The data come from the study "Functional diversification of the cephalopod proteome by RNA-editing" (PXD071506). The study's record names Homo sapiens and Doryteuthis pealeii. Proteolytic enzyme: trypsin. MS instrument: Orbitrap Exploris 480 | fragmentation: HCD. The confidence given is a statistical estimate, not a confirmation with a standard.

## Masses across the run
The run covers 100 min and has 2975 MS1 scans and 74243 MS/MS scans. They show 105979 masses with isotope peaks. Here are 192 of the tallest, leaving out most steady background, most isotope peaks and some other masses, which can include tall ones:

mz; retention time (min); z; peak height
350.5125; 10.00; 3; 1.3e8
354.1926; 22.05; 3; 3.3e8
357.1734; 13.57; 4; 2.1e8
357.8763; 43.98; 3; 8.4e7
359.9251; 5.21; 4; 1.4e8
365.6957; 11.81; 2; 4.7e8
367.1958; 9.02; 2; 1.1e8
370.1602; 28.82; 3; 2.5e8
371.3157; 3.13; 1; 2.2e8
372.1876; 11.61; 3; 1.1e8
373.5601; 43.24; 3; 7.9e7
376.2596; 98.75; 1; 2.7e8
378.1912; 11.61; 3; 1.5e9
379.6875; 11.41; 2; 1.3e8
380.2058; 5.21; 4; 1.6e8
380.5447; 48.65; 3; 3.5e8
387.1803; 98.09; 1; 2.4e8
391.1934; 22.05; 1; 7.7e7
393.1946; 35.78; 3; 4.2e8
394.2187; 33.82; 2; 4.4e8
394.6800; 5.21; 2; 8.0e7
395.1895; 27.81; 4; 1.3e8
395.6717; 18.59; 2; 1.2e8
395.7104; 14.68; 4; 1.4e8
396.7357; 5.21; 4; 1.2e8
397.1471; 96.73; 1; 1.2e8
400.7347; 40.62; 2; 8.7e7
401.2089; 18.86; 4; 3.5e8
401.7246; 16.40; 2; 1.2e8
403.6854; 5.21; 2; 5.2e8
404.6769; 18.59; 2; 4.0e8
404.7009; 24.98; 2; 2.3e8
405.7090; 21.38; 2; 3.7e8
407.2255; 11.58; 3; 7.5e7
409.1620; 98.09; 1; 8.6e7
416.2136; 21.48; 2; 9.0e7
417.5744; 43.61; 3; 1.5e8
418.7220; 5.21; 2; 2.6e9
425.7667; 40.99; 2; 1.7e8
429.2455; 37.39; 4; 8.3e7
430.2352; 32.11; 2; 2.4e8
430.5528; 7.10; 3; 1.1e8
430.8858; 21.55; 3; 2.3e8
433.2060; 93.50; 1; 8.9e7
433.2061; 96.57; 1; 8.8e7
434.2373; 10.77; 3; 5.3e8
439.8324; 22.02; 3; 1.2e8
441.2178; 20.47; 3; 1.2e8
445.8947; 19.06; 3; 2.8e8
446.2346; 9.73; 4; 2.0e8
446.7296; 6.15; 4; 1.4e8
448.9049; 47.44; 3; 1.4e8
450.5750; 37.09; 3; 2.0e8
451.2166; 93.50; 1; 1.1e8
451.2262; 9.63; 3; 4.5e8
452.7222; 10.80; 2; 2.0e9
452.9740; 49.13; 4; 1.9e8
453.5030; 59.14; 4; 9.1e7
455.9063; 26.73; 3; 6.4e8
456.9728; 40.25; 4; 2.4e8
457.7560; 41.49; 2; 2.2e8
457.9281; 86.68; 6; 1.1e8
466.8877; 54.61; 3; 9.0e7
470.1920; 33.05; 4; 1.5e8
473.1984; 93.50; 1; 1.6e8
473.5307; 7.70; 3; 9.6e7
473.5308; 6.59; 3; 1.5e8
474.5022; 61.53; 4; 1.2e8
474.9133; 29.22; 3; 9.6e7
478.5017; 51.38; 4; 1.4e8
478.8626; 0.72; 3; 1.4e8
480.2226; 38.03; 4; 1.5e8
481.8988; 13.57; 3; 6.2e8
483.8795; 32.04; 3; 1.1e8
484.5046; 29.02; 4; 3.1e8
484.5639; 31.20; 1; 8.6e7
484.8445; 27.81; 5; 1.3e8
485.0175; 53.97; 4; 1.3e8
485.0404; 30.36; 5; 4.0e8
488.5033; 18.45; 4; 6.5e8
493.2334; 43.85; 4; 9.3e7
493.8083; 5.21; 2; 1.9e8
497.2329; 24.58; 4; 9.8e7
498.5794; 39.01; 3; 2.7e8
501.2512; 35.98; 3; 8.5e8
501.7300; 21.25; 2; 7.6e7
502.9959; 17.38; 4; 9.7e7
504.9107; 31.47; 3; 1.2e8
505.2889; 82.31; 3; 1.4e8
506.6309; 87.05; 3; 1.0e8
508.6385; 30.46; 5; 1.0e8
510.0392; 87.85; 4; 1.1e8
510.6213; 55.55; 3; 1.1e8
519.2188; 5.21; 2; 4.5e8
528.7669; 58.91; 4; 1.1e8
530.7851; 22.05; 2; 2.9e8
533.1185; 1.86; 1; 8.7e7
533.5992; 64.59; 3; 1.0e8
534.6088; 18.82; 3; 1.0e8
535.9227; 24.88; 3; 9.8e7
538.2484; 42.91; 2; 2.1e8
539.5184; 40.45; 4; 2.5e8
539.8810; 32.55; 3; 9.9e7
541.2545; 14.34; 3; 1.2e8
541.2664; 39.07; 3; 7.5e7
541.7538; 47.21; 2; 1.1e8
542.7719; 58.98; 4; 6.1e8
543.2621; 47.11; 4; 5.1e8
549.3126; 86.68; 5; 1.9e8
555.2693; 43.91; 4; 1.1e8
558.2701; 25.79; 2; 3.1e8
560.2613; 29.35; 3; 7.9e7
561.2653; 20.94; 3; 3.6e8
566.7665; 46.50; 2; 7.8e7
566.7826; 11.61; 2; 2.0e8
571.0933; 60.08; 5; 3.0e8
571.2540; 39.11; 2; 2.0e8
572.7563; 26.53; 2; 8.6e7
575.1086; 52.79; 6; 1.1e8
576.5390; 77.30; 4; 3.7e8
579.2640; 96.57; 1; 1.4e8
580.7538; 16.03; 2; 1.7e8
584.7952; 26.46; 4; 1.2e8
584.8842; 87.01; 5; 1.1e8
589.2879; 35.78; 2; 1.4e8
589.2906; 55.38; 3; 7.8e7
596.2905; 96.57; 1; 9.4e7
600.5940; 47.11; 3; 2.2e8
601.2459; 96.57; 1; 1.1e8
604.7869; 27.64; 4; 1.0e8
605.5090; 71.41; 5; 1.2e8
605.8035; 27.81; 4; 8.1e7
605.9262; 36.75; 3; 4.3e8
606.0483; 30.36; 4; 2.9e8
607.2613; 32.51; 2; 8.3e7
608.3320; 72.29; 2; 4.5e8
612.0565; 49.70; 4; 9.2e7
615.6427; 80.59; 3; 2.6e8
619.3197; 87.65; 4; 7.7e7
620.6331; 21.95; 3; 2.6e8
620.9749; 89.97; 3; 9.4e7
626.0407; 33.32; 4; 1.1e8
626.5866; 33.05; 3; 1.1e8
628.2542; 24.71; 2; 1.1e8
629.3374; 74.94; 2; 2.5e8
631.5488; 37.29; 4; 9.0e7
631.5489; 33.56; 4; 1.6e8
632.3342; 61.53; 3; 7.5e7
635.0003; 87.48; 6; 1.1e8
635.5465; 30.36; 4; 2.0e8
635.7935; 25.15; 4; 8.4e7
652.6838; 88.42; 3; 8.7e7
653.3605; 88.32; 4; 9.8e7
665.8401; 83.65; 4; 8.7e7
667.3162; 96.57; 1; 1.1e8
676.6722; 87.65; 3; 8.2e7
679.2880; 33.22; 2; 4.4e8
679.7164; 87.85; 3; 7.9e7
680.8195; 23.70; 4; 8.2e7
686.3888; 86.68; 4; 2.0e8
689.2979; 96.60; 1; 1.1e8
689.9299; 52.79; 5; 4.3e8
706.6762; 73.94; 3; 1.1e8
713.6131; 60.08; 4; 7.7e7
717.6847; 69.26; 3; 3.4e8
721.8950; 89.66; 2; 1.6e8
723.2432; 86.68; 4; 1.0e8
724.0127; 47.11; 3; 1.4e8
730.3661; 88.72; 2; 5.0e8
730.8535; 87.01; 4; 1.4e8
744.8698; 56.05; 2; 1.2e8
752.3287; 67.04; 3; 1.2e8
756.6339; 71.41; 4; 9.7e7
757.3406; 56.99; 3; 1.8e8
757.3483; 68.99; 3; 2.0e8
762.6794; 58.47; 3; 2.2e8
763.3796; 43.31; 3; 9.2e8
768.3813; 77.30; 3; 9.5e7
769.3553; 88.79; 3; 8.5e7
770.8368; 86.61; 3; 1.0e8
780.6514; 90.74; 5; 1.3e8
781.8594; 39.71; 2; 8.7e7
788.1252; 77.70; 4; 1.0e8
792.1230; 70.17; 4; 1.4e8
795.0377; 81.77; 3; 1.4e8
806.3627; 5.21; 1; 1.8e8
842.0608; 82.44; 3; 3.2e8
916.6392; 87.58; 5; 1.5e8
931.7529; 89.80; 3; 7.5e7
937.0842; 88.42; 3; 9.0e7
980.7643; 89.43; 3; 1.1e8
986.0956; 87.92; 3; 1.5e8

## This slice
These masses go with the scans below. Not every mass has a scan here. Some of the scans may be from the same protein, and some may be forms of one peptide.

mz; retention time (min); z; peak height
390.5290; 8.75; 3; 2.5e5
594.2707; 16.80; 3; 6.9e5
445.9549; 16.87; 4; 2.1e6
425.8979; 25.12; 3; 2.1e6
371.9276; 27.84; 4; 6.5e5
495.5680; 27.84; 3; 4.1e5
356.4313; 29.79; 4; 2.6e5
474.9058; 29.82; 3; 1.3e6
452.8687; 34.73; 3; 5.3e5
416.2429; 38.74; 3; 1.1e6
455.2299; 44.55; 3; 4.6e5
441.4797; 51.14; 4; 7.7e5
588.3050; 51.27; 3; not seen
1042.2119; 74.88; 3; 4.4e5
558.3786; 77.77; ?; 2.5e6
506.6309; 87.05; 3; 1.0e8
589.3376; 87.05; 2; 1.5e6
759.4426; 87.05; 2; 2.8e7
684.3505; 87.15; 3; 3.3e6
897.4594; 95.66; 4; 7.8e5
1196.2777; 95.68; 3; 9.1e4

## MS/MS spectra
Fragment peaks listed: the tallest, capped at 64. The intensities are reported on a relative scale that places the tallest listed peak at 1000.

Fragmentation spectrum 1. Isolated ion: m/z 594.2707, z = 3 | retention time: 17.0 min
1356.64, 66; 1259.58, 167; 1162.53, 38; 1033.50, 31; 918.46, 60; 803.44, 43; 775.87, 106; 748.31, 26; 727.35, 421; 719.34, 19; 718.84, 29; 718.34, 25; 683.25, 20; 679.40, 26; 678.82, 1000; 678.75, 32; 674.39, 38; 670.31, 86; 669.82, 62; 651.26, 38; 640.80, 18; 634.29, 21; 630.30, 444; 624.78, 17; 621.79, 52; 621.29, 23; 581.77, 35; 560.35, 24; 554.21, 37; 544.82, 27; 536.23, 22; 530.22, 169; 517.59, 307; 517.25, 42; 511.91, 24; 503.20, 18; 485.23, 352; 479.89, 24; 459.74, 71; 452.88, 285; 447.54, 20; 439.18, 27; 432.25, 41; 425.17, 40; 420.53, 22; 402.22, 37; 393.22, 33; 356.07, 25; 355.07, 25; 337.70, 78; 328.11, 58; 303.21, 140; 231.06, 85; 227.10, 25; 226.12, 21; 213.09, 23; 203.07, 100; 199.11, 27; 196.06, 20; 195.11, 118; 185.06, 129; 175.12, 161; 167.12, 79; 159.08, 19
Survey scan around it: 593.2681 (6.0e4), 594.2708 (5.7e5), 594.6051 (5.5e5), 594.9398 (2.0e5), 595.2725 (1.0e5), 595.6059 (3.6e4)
Marked peaks:
| m/z | ion |
|---|---|
| 167.12 | int PP-CO |
| 175.12 | y1 |
| 195.11 | int PP |
| 199.11 | int PE-CO |
| 203.07 | a2 |
| 213.09 | int DP |
| 227.10 | int PE |
| 231.06 | b2 |
| 303.21 | y2 |
| 328.11 | b3 |
| 337.70 | y5++ |
| 393.22 | y6-H2O++ |
| 402.22 | y6++ |
| 425.17 | b4 |
| 432.25 | y3 |
| 439.18 | int PPED |
| 459.74 | y7++ |
| 485.23 | y12+++ |
| 517.25 | y8++ |
| 517.59 | y13+++ |
| 536.23 | int PPPED |
| 554.21 | int PPEDD |
| 560.35 | y4 |
| 581.77 | y9++ |
| 621.29 | y10-H2O++ |
| 621.79 | y10-NH3++ |
| 630.30 | y10++ |
| 651.26 | int PPPEDD |
| 669.82 | y11-H2O++ |
| 670.31 | y11-NH3++ |
| 674.39 | y5 |
| 678.82 | y11++ |
| 683.25 | int PPEDDE |
| 718.34 | y12-H2O++ |
| 718.84 | y12-H2O++ isotope |
| 727.35 | y12++ |
| 748.31 | b7 |
| 775.87 | y13++ |
| 803.44 | y6 |
| 918.46 | y7 |
| 1033.50 | y8 |
| 1162.53 | y9 |
| 1259.58 | y10 |
| 1356.64 | y11 |
ID: DDPPPPEDDENKEKR [confident, 99%]

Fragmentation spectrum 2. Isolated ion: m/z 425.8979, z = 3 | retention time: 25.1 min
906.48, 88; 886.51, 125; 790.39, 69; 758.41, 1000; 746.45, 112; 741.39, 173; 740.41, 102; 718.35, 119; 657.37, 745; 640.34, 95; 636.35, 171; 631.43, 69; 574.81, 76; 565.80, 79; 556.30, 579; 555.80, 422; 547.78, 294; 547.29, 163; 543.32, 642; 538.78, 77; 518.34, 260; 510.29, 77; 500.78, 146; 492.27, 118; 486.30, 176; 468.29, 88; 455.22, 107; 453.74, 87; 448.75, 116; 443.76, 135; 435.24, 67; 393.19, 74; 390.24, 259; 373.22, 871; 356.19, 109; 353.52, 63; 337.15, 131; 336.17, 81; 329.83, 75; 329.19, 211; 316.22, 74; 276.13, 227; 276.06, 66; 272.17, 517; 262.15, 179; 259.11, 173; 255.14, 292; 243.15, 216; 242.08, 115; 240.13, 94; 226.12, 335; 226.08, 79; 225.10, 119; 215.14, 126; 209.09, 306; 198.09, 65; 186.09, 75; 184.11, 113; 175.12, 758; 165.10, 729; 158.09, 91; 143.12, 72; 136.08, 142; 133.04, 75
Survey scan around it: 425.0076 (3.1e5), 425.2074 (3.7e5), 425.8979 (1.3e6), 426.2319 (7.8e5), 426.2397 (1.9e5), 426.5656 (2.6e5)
Marked peaks:
| m/z | ion |
|---|---|
| 158.09 | y1-NH3 |
| 175.12 | y1 |
| 215.14 | int IT |
| 243.15 | int NK |
| 255.14 | y2-NH3 |
| 259.11 | b2-NH3 |
| 272.17 | y2 |
| 276.13 | b2 |
| 356.19 | y3-NH3 |
| 373.22 | y3 |
| 435.24 | y8-NH3++ |
| 443.76 | y8++ |
| 468.29 | y4-H2O |
| 486.30 | y4 |
| 492.27 | y9-NH3++ |
| 500.78 | y9++ |
| 543.32 | y5 |
| 555.80 | y10-H2O++ |
| 556.30 | y10-NH3++ |
| 640.34 | y6-NH3 |
| 657.37 | y6 |
| 740.41 | y7-H2O |
| 741.39 | y7-NH3 |
| 758.41 | y7 |
| 790.39 | b7 |
| 886.51 | y8 |
ID: FQNKTNGITPR [confident, 99%]

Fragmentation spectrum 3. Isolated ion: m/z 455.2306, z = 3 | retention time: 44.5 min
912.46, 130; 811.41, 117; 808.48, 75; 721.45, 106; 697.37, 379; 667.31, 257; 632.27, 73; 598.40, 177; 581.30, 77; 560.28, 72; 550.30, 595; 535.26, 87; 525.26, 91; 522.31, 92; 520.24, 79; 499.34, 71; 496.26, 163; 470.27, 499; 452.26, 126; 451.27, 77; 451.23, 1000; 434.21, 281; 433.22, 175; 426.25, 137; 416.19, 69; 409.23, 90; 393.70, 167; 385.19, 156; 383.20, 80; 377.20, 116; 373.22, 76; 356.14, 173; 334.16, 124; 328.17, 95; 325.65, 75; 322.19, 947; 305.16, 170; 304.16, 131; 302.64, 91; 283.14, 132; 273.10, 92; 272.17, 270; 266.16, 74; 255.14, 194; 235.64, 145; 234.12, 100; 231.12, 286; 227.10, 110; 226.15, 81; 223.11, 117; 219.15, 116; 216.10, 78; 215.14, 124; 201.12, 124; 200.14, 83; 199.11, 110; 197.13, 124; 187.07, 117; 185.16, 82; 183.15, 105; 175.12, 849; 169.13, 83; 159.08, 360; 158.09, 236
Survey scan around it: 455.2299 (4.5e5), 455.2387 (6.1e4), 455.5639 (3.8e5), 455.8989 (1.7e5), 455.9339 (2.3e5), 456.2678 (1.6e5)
Marked peaks:
| m/z | ion |
|---|---|
| 158.09 | y1-NH3 |
| 159.08 | a2 |
| 175.12 | y1 |
| 187.07 | b2 |
| 200.14 | int AK |
| 216.10 | int TN |
| 266.16 | int KH |
| 305.16 | y2-NH3 |
| 322.19 | y2 |
| 334.16 | b6++ |
| 433.22 | y3-H2O |
| 434.21 | b4-H2O |
| 451.23 | y3 |
| 525.26 | y8++ |
| 535.26 | b5-H2O |
| 550.30 | y4 |
| 697.37 | y5 |
| 811.41 | y6 |
| 912.46 | y7 |
ID: DAKHTNFVEFR [confident, 99%]

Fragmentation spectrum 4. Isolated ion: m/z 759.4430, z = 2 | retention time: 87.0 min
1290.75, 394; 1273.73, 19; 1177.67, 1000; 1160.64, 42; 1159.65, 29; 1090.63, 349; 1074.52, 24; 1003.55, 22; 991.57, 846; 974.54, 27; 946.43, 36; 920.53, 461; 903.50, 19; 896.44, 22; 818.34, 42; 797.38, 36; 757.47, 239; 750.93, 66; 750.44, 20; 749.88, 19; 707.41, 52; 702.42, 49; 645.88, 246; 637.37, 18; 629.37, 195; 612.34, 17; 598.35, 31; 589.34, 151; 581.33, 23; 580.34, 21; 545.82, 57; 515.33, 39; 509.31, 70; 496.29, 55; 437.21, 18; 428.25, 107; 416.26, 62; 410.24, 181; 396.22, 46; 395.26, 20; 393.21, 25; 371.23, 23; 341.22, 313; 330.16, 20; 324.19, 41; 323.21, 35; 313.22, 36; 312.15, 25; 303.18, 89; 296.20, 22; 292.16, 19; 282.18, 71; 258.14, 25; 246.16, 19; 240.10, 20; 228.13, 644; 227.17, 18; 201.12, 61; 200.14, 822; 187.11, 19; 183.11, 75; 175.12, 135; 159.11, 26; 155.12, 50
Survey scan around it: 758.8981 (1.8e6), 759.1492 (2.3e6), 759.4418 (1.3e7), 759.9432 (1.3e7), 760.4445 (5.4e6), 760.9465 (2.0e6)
Marked peaks:
| m/z | ion |
|---|---|
| 159.11 | int SV-CO |
| 175.12 | y1 |
| 183.11 | int LS-H2O |
| 187.11 | int SV |
| 200.14 | a2 |
| 201.12 | int LS |
| 227.17 | int LL |
| 228.13 | b2 |
| 246.16 | y2 |
| 258.14 | int SVA |
| 292.16 | int YK |
| 303.18 | y3 |
| 313.22 | a3 |
| 323.21 | b3-H2O |
| 324.19 | b3-NH3 |
| 341.22 | b3 |
| 371.23 | int LSVA |
| 410.24 | b4-H2O |
| 416.26 | y4 |
| 428.25 | b4 |
| 496.29 | y9++ |
| 509.31 | b5-H2O |
| 515.33 | y5 |
| 545.82 | y10++ |
| 580.34 | b6-H2O |
| 581.33 | b6-NH3 |
| 589.34 | y11++ |
| 598.35 | b6 |
| 612.34 | y6-NH3 |
| 629.37 | y6 |
| 645.88 | y12++ |
| 702.42 | y13++ |
| 750.44 | precursor-H2O++ |
| 750.93 | precursor-NH3++ |
| 757.47 | y7 |
| 903.50 | y8-NH3 |
| 920.53 | y8 |
| 974.54 | y9-NH3 |
| 991.57 | y9 |
| 1003.55 | b9 |
| 1090.63 | y10 |
| 1159.65 | y11-H2O |
| 1160.64 | y11-NH3 |
| 1177.67 | y11 |
| 1273.73 | y12-NH3 |
| 1290.75 | y12 |
ID: NLLSVAYKNVIGAR [confident, 99%]

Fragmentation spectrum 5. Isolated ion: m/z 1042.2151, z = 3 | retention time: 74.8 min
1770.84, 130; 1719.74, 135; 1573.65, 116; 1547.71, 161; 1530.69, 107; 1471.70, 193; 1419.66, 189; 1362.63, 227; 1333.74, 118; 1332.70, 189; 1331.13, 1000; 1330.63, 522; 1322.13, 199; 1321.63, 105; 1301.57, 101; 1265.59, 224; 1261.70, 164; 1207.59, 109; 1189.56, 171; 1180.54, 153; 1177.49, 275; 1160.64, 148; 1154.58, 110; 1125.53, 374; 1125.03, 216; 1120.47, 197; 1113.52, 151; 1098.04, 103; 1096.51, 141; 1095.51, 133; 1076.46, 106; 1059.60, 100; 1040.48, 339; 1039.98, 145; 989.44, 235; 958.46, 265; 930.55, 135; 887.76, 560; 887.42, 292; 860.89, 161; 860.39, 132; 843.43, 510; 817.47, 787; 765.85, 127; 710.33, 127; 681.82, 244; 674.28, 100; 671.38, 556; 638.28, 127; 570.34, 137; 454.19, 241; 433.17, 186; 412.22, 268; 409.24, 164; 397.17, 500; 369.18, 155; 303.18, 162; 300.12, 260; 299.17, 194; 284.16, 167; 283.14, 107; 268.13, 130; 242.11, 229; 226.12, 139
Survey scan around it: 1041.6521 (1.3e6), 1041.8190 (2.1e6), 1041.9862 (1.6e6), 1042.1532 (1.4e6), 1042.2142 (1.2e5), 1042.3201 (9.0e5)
Marked peaks:
| m/z | ion |
|---|---|
| 303.18 | y5-H2O++ |
| 409.24 | y7++ |
| 817.47 | y7 |
| 930.55 | y8 |
| 1059.60 | y9 |
| 1160.64 | y10 |
ID: KEAAENSLVAYKAASDIAMTELPPTHPIR isolated at M+1 [tentative, 55%]

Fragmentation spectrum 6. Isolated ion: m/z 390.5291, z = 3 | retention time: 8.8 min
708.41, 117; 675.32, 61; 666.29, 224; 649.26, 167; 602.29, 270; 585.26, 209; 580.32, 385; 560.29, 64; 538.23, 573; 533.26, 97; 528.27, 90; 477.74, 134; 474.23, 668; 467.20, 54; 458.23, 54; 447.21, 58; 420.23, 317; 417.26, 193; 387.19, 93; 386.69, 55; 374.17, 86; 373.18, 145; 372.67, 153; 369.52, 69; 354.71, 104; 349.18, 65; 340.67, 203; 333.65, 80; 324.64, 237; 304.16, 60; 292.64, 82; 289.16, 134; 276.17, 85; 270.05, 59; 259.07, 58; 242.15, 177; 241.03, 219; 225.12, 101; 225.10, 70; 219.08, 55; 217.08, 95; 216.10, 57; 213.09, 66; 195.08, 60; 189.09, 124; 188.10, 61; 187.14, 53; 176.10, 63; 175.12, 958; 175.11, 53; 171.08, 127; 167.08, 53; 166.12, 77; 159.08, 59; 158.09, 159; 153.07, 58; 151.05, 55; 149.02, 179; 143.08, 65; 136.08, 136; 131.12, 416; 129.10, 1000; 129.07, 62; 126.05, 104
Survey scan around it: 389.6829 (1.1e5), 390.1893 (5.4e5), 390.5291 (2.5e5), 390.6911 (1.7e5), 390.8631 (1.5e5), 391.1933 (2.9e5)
Marked peaks:
| m/z | ion |
|---|---|
| 136.08 | immonium Y |
| 158.09 | y1-NH3 |
| 175.12 | y1 |
| 188.10 | a2 |
| 216.10 | b2 |
| 289.16 | y2 |
| 354.71 | y5++ |
| 417.26 | y3 |
| 420.23 | y6++ |
| 477.74 | y7++ |
| 528.27 | y8++ |
| 580.32 | y4 |
| 708.41 | y5 |
ID: NTDMKYKNR [confident, 99%]

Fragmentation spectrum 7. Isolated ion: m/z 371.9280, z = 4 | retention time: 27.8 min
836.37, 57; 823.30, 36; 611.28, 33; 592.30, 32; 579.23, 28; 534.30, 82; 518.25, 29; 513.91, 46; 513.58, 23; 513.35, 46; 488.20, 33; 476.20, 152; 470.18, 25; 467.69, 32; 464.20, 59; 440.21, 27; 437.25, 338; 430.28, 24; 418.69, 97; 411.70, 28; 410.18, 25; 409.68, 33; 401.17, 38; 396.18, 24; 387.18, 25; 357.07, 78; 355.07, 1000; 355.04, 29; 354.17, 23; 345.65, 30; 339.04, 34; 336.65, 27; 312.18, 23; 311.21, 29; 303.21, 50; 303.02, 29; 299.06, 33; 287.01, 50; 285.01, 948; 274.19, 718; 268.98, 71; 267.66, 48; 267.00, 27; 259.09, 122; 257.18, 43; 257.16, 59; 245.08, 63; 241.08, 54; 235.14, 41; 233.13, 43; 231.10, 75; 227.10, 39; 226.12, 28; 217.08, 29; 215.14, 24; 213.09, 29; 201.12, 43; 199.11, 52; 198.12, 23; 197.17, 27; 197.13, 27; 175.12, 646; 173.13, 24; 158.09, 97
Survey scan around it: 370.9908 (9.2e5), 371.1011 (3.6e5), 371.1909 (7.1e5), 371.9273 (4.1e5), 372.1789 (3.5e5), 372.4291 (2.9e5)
Marked peaks:
| m/z | ion |
|---|---|
| 158.09 | y1-NH3 |
| 175.12 | y1 |
| 213.09 | int DP |
| 217.08 | int DE-CO |
| 245.08 | int DE |
| 257.16 | y2-NH3 |
| 267.66 | y4++ |
| 274.19 | y2 |
| 345.65 | b5-NH3++ |
| 354.17 | b5++ |
| 409.68 | b6-H2O++ |
| 410.18 | b6-NH3++ |
| 418.69 | b6++ |
| 437.25 | y3 |
| 464.20 | b3 |
| 467.69 | b7-NH3++ |
| 476.20 | b7++ |
| 488.20 | int KDED |
| 534.30 | y4 |
| 579.23 | int C(+119.00)LKD |
| 592.30 | b4 |
| 836.37 | b6 |
ID: KC(+119.00)LKDEDPYVR [fairly confident, 85%]

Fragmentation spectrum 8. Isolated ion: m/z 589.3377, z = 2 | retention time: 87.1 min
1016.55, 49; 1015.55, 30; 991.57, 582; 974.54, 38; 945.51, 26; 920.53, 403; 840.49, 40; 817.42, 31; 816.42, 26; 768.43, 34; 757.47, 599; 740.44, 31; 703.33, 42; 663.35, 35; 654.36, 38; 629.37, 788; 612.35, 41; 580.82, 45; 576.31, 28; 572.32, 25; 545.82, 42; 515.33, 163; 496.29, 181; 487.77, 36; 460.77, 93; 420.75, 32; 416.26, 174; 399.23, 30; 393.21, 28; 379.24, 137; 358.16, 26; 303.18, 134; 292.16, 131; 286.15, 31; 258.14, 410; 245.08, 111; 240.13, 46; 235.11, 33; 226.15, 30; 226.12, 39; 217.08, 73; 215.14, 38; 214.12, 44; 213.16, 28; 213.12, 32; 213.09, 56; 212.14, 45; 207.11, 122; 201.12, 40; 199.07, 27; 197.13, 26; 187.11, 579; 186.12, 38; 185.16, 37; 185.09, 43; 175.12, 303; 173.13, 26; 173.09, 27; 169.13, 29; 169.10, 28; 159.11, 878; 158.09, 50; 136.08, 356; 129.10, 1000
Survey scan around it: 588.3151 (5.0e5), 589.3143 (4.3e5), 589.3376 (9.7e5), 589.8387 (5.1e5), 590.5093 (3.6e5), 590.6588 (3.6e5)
Relative to scan 4, the neutral mass is about 340.21 Da lighter. The two peak together, so the shorter may have broken off the longer in the ion source. Shared peaks include that scan's y4, y5, y6, y7, y8, y9, y9++ and y10++. Shifted by that mass: that scan's b6 to 258.14 (b3 here), b9 to 663.35 (b6 here).
Marked peaks:
| m/z | ion |
|---|---|
| 136.08 | immonium Y |
| 158.09 | y1-NH3 |
| 159.11 | a2 |
| 169.10 | b2-H2O |
| 175.12 | y1 |
| 185.16 | int VI-CO |
| 186.12 | int NV-CO |
| 187.11 | b2 |
| 207.11 | int AY-CO |
| 213.16 | int VI |
| 214.12 | int NV |
| 235.11 | int AY |
| 240.13 | b3-H2O |
| 258.14 | b3 |
| 286.15 | y3-NH3 |
| 292.16 | int YK |
| 303.18 | y3 |
| 379.24 | y7++ |
| 399.23 | y4-NH3 |
| 416.26 | y4 |
| 460.77 | y8++ |
| 487.77 | y9-NH3++ |
| 496.29 | y9++ |
| 515.33 | y5 |
| 545.82 | y10++ |
| 580.82 | precursor-NH3++ |
| 612.35 | y6-NH3 |
| 629.37 | y6 |
| 663.35 | b6 |
| 740.44 | y7-NH3 |
| 757.47 | y7 |
| 920.53 | y8 |
| 974.54 | y9-NH3 |
| 991.57 | y9 |
ID: SVAYKNVIGAR [confident, 99%]

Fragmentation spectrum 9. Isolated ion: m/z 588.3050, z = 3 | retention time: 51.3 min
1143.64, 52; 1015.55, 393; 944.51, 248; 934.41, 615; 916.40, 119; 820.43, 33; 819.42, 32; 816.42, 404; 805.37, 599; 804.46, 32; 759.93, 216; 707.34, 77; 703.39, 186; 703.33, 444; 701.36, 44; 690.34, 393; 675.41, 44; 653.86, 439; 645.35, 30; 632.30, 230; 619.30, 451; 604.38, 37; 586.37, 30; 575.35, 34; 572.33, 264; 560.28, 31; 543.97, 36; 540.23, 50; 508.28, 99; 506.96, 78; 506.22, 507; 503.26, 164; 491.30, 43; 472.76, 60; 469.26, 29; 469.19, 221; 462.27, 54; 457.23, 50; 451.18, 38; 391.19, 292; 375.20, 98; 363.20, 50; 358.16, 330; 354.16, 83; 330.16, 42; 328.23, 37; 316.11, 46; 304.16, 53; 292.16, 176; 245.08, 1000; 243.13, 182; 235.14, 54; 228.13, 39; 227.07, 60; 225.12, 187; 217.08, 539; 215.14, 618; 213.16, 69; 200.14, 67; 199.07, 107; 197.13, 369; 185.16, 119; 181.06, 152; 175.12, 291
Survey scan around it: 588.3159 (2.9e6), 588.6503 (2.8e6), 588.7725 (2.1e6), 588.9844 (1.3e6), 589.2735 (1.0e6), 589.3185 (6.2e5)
Marked peaks:
| m/z | ion |
|---|---|
| 175.12 | y1 |
| 217.08 | a2 |
| 227.07 | b2-H2O |
| 245.08 | b2 |
| 304.16 | y2 |
| 330.16 | a3 |
| 358.16 | b3 |
| 375.20 | y3 |
| 457.23 | b4 |
| 472.76 | y8++ |
| 503.26 | y4 |
| 508.28 | y9++ |
| 632.30 | y5 |
| 703.33 | y6 |
| 816.42 | y7 |
| 944.51 | y8 |
| 1015.55 | y9 |
ID: EDLVYQAKLAEQAER [confident, 99%]

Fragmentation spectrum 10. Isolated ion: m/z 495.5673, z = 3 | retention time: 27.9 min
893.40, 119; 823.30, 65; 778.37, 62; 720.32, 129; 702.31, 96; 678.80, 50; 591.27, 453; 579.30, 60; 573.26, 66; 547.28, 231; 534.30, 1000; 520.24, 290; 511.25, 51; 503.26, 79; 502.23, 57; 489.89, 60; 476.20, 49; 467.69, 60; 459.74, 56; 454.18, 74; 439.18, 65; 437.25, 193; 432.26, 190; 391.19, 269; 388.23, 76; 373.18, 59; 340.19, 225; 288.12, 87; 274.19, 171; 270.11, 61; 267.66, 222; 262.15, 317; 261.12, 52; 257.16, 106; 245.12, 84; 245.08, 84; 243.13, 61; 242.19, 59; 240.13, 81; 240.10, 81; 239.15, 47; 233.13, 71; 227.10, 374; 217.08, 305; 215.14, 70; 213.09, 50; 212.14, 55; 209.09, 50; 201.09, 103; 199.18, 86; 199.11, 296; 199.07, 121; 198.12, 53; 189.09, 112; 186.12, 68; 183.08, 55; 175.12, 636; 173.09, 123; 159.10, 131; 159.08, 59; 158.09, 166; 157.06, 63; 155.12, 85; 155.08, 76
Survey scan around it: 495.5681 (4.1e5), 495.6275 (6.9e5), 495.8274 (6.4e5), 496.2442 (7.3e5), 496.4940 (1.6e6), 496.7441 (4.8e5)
Same neutral mass as scan 7, in a different charge state and at about the same time. Recurring here: that scan's b7++, y1, y2, y3, y4 and y4++.
Marked peaks:
| m/z | ion |
|---|---|
| 158.09 | y1-NH3 |
| 175.12 | y1 |
| 257.16 | y2-NH3 |
| 267.66 | y4++ |
| 274.19 | y2 |
| 437.25 | y3 |
| 467.69 | b7-NH3++ |
| 476.20 | b7++ |
| 489.89 | precursor-NH3+++ |
| 511.25 | y8++ |
| 534.30 | y4 |
| 678.80 | y10++ |
| 778.37 | y6 |
| 893.40 | y7 |
ID: KC(+119.00)LKDEDPYVR [fairly confident, 85%]

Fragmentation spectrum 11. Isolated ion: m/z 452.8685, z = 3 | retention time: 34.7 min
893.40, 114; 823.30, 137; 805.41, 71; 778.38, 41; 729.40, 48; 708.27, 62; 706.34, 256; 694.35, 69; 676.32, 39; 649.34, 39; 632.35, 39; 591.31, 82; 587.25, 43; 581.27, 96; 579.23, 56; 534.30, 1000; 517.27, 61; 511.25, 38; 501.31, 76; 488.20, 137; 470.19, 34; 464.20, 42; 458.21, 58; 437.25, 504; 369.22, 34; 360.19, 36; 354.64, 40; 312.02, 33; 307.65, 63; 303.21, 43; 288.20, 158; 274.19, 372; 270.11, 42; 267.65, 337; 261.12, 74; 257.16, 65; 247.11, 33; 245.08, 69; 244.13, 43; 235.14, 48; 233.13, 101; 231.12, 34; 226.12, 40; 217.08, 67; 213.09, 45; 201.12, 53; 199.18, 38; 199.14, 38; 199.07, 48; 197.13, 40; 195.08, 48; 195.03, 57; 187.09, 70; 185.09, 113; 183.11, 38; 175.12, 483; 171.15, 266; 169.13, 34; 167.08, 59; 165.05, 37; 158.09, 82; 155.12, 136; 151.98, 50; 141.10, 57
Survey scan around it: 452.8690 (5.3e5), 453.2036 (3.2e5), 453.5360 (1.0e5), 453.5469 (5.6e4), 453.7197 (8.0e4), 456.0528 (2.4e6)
Compared with scan 10, this peptide measures about 128.10 Da lighter. Shared peaks include scan 10's y1, y2, y3, y4, y4++, y6, y7 and y8++.
Marked peaks:
| m/z | ion |
|---|---|
| 158.09 | y1-NH3 |
| 175.12 | y1 |
| 185.09 | int DP-CO |
| 195.03 | a1 |
| 213.09 | int DP |
| 217.08 | int DE-CO |
| 233.13 | int PY-CO |
| 244.13 | int KD |
| 245.08 | int DE |
| 257.16 | y2-NH3 |
| 261.12 | int PY |
| 267.65 | y4++ |
| 274.19 | y2 |
| 354.64 | b5++ |
| 360.19 | int PYV |
| 437.25 | y3 |
| 464.20 | b3 |
| 488.20 | int KDED |
| 511.25 | y8++ |
| 517.27 | y4-NH3 |
| 534.30 | y4 |
| 579.23 | b4 |
| 649.34 | y5 |
| 708.27 | b5 |
| 778.38 | y6 |
| 823.30 | b6 |
| 893.40 | y7 |
ID: C(+119.00)LKDEDPYVR [fairly confident, 85%]

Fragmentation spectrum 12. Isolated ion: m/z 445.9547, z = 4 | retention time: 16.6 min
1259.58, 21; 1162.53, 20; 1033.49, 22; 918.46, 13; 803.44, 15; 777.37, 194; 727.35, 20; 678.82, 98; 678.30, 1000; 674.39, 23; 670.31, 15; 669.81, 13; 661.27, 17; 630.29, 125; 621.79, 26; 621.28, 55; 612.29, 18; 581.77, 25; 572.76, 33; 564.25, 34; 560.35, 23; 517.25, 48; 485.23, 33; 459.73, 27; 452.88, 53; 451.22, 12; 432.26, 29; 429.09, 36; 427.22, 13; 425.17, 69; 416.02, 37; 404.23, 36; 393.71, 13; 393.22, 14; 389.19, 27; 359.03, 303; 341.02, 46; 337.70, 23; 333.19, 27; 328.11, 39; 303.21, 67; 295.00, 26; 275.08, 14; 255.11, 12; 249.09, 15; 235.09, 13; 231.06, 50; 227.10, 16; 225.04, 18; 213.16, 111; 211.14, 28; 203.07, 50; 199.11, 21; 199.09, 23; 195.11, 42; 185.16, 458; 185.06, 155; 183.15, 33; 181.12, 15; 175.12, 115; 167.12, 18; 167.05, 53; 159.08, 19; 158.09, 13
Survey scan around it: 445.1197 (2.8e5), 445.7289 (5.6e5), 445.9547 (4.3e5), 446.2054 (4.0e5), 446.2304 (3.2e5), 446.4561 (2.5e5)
The same neutral mass as scan 1, at another charge and at about the same time. The peaks in common include scan 1's y8++, y9, y9++, y10, y10++, y11++, y12++ and y12+++.
Marked peaks:
| m/z | ion |
|---|---|
| 158.09 | y1-NH3 |
| 175.12 | y1 |
| 203.07 | a2 |
| 231.06 | b2 |
| 303.21 | y2 |
| 328.11 | b3 |
| 337.70 | y5++ |
| 393.22 | y6-H2O++ |
| 393.71 | y6-NH3++ |
| 425.17 | b4 |
| 432.26 | y3 |
| 451.22 | y7-NH3++ |
| 452.88 | y11+++ |
| 459.73 | y7++ |
| 485.23 | y12+++ |
| 517.25 | y8++ |
| 560.35 | y4 |
| 572.76 | y9-H2O++ |
| 581.77 | y9++ |
| 621.79 | y10-NH3++ |
| 630.29 | y10++ |
| 669.81 | y11-H2O++ |
| 670.31 | y11-NH3++ |
| 674.39 | y5 |
| 678.82 | y11++ |
| 727.35 | y12++ |
| 803.44 | y6 |
| 918.46 | y7 |
| 1033.49 | y8 |
| 1162.53 | y9 |
| 1259.58 | y10 |
ID: DDPPPPEDDENKEKR [confident, 99%]

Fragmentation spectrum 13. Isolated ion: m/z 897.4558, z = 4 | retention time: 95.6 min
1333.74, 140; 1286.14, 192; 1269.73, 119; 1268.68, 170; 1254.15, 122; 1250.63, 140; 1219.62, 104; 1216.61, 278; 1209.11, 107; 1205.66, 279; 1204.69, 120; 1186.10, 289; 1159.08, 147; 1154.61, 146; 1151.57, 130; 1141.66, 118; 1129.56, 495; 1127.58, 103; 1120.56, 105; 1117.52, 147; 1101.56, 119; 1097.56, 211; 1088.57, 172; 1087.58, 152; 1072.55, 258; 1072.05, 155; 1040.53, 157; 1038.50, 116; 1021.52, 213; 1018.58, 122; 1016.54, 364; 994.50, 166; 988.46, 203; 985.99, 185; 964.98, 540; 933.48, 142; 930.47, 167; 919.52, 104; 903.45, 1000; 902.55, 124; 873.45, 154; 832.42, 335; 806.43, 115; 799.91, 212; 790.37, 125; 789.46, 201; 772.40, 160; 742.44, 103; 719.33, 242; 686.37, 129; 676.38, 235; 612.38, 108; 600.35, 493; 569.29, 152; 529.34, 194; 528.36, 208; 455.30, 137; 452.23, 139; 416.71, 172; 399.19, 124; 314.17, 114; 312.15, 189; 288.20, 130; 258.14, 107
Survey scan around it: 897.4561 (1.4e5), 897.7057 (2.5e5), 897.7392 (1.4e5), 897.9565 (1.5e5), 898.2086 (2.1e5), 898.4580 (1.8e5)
Marked peaks:
| m/z | ion |
|---|---|
| 288.20 | y2 |
| 314.17 | int IAE |
| 416.71 | b8++ |
| 452.23 | b9++ |
| 455.30 | b5 |
| 529.34 | y4 |
| 612.38 | y5-CH4SO |
| 676.38 | y5 |
| 789.46 | y6 |
| 832.42 | b8 |
| 873.45 | b17++ |
| 902.55 | y7 |
| 903.45 | b9 |
| 964.98 | y16++ |
| 1016.54 | b10 |
| 1021.52 | y17++ |
| 1072.05 | y18++ |
| 1072.55 | y18++ isotope |
| 1087.58 | b11 |
| 1088.57 | b11 isotope |
| 1097.56 | y19-CH4SO++ |
| 1120.56 | y19-H2O++ |
| 1129.56 | y19++ |
| 1141.66 | y10-CH4SO |
| 1186.10 | y20++ |
| 1205.66 | y10 |
| 1216.61 | b12 |
| 1250.63 | y21++ |
| 1254.15 | y22-CH4SO++ |
| 1286.14 | y22++ |
| 1333.74 | y11 |
ID: LAKAAFDDAIAELDTLSEESYKDSTLIM(+15.99)QLLR [confident, 99%]

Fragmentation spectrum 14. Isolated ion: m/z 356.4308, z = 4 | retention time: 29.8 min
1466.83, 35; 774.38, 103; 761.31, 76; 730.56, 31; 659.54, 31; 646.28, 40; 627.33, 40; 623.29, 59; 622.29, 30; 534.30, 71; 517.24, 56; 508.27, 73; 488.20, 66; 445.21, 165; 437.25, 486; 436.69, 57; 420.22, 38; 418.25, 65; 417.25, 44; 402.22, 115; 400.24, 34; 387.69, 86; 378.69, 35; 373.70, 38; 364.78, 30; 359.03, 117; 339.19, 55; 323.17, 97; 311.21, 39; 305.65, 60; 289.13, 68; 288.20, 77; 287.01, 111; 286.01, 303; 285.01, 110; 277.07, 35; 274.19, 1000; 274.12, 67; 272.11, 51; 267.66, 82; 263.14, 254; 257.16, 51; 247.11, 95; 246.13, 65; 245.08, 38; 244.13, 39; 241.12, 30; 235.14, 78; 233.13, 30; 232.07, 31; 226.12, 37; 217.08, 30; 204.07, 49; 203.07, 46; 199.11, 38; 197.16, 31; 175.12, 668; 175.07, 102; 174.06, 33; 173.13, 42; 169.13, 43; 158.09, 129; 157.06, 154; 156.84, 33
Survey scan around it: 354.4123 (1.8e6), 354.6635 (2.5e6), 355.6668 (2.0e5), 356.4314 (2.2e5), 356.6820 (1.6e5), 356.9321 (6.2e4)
Against scan 10, this peptide measures about 61.99 Da lighter. Shared peaks include that scan's y1, y2, y3, y4 and y4++. Moved by the same mass, divided by the ion's charge: that scan's b7++ to 445.21.
Marked peaks:
| m/z | ion |
|---|---|
| 158.09 | y1-NH3 |
| 175.12 | y1 |
| 217.08 | int DE-CO |
| 235.14 | int YV-CO |
| 244.13 | int KD |
| 245.08 | int DE |
| 246.13 | int C(+57.02)L-CO |
| 257.16 | y2-NH3 |
| 263.14 | int YV |
| 267.66 | y4++ |
| 272.11 | b2-NH3 |
| 274.12 | int C(+57.02)L |
| 274.19 | y2 |
| 289.13 | b2 |
| 323.17 | b5++ |
| 378.69 | b6-H2O++ |
| 387.69 | b6++ |
| 402.22 | b3 |
| 420.22 | y3-NH3 |
| 436.69 | b7-NH3++ |
| 437.25 | y3 |
| 445.21 | b7++ |
| 488.20 | int KDED |
| 517.24 | int C(+57.02)LKD |
| 534.30 | y4 |
| 627.33 | b5-H2O |
| 774.38 | b6 |
ID: KC(+57.02)LKDEDPYVR [confident, 99%]

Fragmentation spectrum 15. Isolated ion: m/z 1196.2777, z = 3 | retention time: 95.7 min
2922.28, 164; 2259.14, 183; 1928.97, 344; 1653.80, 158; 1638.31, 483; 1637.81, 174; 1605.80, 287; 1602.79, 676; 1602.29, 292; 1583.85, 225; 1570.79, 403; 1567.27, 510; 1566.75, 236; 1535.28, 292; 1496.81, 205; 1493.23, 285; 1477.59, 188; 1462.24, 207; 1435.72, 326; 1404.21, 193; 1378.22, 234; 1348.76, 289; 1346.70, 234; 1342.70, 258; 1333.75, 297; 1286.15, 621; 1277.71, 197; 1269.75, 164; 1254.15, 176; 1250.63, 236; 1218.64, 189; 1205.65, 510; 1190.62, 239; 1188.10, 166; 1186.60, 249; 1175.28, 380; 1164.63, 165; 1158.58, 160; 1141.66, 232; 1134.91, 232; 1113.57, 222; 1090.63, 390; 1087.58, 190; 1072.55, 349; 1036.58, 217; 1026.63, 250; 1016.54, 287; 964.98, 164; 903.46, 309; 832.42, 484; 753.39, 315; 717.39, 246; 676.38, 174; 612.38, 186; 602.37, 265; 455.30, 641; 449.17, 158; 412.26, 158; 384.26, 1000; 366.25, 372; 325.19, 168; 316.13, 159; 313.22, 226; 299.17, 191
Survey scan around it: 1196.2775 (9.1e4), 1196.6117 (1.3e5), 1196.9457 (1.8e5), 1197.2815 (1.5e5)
The same neutral mass as scan 13, in a different charge state and at about the same time. Recurring here: that scan's b10, b11, y5, y10, y11, y16++, y21++ and y22++.
Marked peaks:
| m/z | ion |
|---|---|
| 313.22 | b3 |
| 366.25 | b4-H2O |
| 384.26 | b4 |
| 449.17 | int AFDD |
| 455.30 | b5 |
| 602.37 | b6 |
| 612.38 | y5-CH4SO |
| 676.38 | y5 |
| 717.39 | b7 |
| 832.42 | b8 |
| 903.46 | b9 |
| 964.98 | y16++ |
| 1016.54 | b10 |
| 1026.63 | y9-CH4SO |
| 1087.58 | b11 |
| 1090.63 | y9 |
| 1134.91 | y30+++ |
| 1141.66 | y10-CH4SO |
| 1158.58 | y31+++ |
| 1190.62 | precursor-NH3+++ |
| 1205.65 | y10 |
| 1250.63 | y21++ |
| 1254.15 | y22-CH4SO++ |
| 1269.75 | y11-CH4SO |
| 1286.15 | y22++ |
| 1333.75 | y11 |
| 1342.70 | y23++ |
| 1378.22 | y24++ |
| 1435.72 | y25++ |
| 1493.23 | y26++ |
| 1496.81 | y12 |
| 1566.75 | y27++ |
| 1583.85 | y13 |
| 1602.29 | y28++ |
| 1602.79 | y28++ isotope |
| 1605.80 | y29-CH4SO++ |
| 1637.81 | y29++ |
| 1638.31 | y29++ isotope |
| 1928.97 | y16 |
ID: LAKAAFDDAIAELDTLSEESYKDSTLIM(+15.99)QLLR [confident, 99%]

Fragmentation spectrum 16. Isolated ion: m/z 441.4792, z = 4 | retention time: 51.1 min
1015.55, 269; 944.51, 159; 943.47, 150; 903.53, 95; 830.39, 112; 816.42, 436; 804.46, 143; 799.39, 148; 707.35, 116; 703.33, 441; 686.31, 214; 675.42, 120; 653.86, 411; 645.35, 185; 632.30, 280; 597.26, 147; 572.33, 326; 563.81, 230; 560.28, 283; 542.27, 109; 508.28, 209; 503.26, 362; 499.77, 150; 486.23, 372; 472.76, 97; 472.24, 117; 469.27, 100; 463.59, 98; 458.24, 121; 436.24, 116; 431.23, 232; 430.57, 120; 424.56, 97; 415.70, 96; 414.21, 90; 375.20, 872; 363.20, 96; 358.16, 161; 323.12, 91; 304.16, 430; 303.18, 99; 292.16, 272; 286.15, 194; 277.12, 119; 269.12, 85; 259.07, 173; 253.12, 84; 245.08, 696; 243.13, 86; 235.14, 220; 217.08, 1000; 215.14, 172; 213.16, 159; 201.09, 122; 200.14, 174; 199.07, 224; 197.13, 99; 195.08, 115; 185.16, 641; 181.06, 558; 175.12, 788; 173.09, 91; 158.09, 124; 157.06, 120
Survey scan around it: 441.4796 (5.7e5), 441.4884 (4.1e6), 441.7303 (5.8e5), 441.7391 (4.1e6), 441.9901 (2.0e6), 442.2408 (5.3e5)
The same neutral mass as scan 9, at another charge and at about the same time. The peaks in common include that scan's y4, y5, y6, y7, y8, y8++, y9 and y9++.
Marked peaks:
| m/z | ion |
|---|---|
| 158.09 | y1-NH3 |
| 173.09 | int AE-CO |
| 175.12 | y1 |
| 185.16 | int LV-CO |
| 200.14 | int AK |
| 201.09 | int AE |
| 213.16 | int LV |
| 217.08 | a2 |
| 243.13 | y4-H2O++ |
| 245.08 | b2 |
| 286.15 | y2-H2O |
| 304.16 | y2 |
| 358.16 | b3 |
| 375.20 | y3 |
| 472.76 | y8++ |
| 486.23 | y4-NH3 |
| 499.77 | y9-NH3++ |
| 503.26 | y4 |
| 508.28 | y9++ |
| 632.30 | y5 |
| 686.31 | y6-NH3 |
| 703.33 | y6 |
| 799.39 | y7-NH3 |
| 816.42 | y7 |
| 944.51 | y8 |
| 1015.55 | y9 |
ID: EDLVYQAKLAEQAER [confident, 99%]

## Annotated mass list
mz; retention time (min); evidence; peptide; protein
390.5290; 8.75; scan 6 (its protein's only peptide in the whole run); NTDMKYKNR; TCEA1 (or a close relative) (rests on one peptide)
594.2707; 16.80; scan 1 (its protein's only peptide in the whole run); DDPPPPEDDENKEKR; SKP1 (rests on one peptide)
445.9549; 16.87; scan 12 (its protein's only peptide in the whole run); DDPPPPEDDENKEKR; SKP1 (rests on one peptide)
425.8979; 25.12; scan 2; FQNKTNGITPR; PYGB (or a close relative)
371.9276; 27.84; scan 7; KC(+119.00)LKDEDPYVR; AP1B1 (or a close relative)
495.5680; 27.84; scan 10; KC(+119.00)LKDEDPYVR; AP1B1 (or a close relative)
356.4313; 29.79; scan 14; KC(+57.02)LKDEDPYVR; AP1B1 (or a close relative)
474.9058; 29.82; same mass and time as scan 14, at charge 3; KC(+57.02)LKDEDPYVR; AP1B1 (or a close relative)
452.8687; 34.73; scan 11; C(+119.00)LKDEDPYVR; AP1B1 (or a close relative)
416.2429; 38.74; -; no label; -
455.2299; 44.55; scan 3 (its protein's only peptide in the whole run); DAKHTNFVEFR; AP2S1 (rests on one peptide)
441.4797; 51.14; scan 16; EDLVYQAKLAEQAER; YWHAE
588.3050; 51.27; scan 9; EDLVYQAKLAEQAER; YWHAE
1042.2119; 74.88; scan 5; KEAAENSLVAYKAASDIAMTELPPTHPIR isolated at M+1 (uncertain); YWHAE, if the peptide is right
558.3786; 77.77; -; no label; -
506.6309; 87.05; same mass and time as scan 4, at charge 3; NLLSVAYKNVIGAR; YWHAE
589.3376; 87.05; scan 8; SVAYKNVIGAR; YWHAE
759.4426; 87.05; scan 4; NLLSVAYKNVIGAR; YWHAE
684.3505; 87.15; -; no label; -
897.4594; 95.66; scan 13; LAKAAFDDAIAELDTLSEESYKDSTLIM(+15.99)QLLR; YWHAE
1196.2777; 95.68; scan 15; LAKAAFDDAIAELDTLSEESYKDSTLIM(+15.99)QLLR; YWHAE

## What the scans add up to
- Scans 4, 8, 9, 13, 15 and 16: 4 peptides of 14-3-3 protein epsilon (YWHAE, P62258, Homo sapiens). These scans cover residues 5-19, 43-56 and 194-225 of its 255 residues. Scan 5 may belong here too.
- Scans 7, 10, 11 and 14: 2 peptides of AP-1 complex subunit beta-1 (AP1B1, Q10567, Homo sapiens). These scans cover residues 128-138 of its 949 residues. Each could also come from a close relative.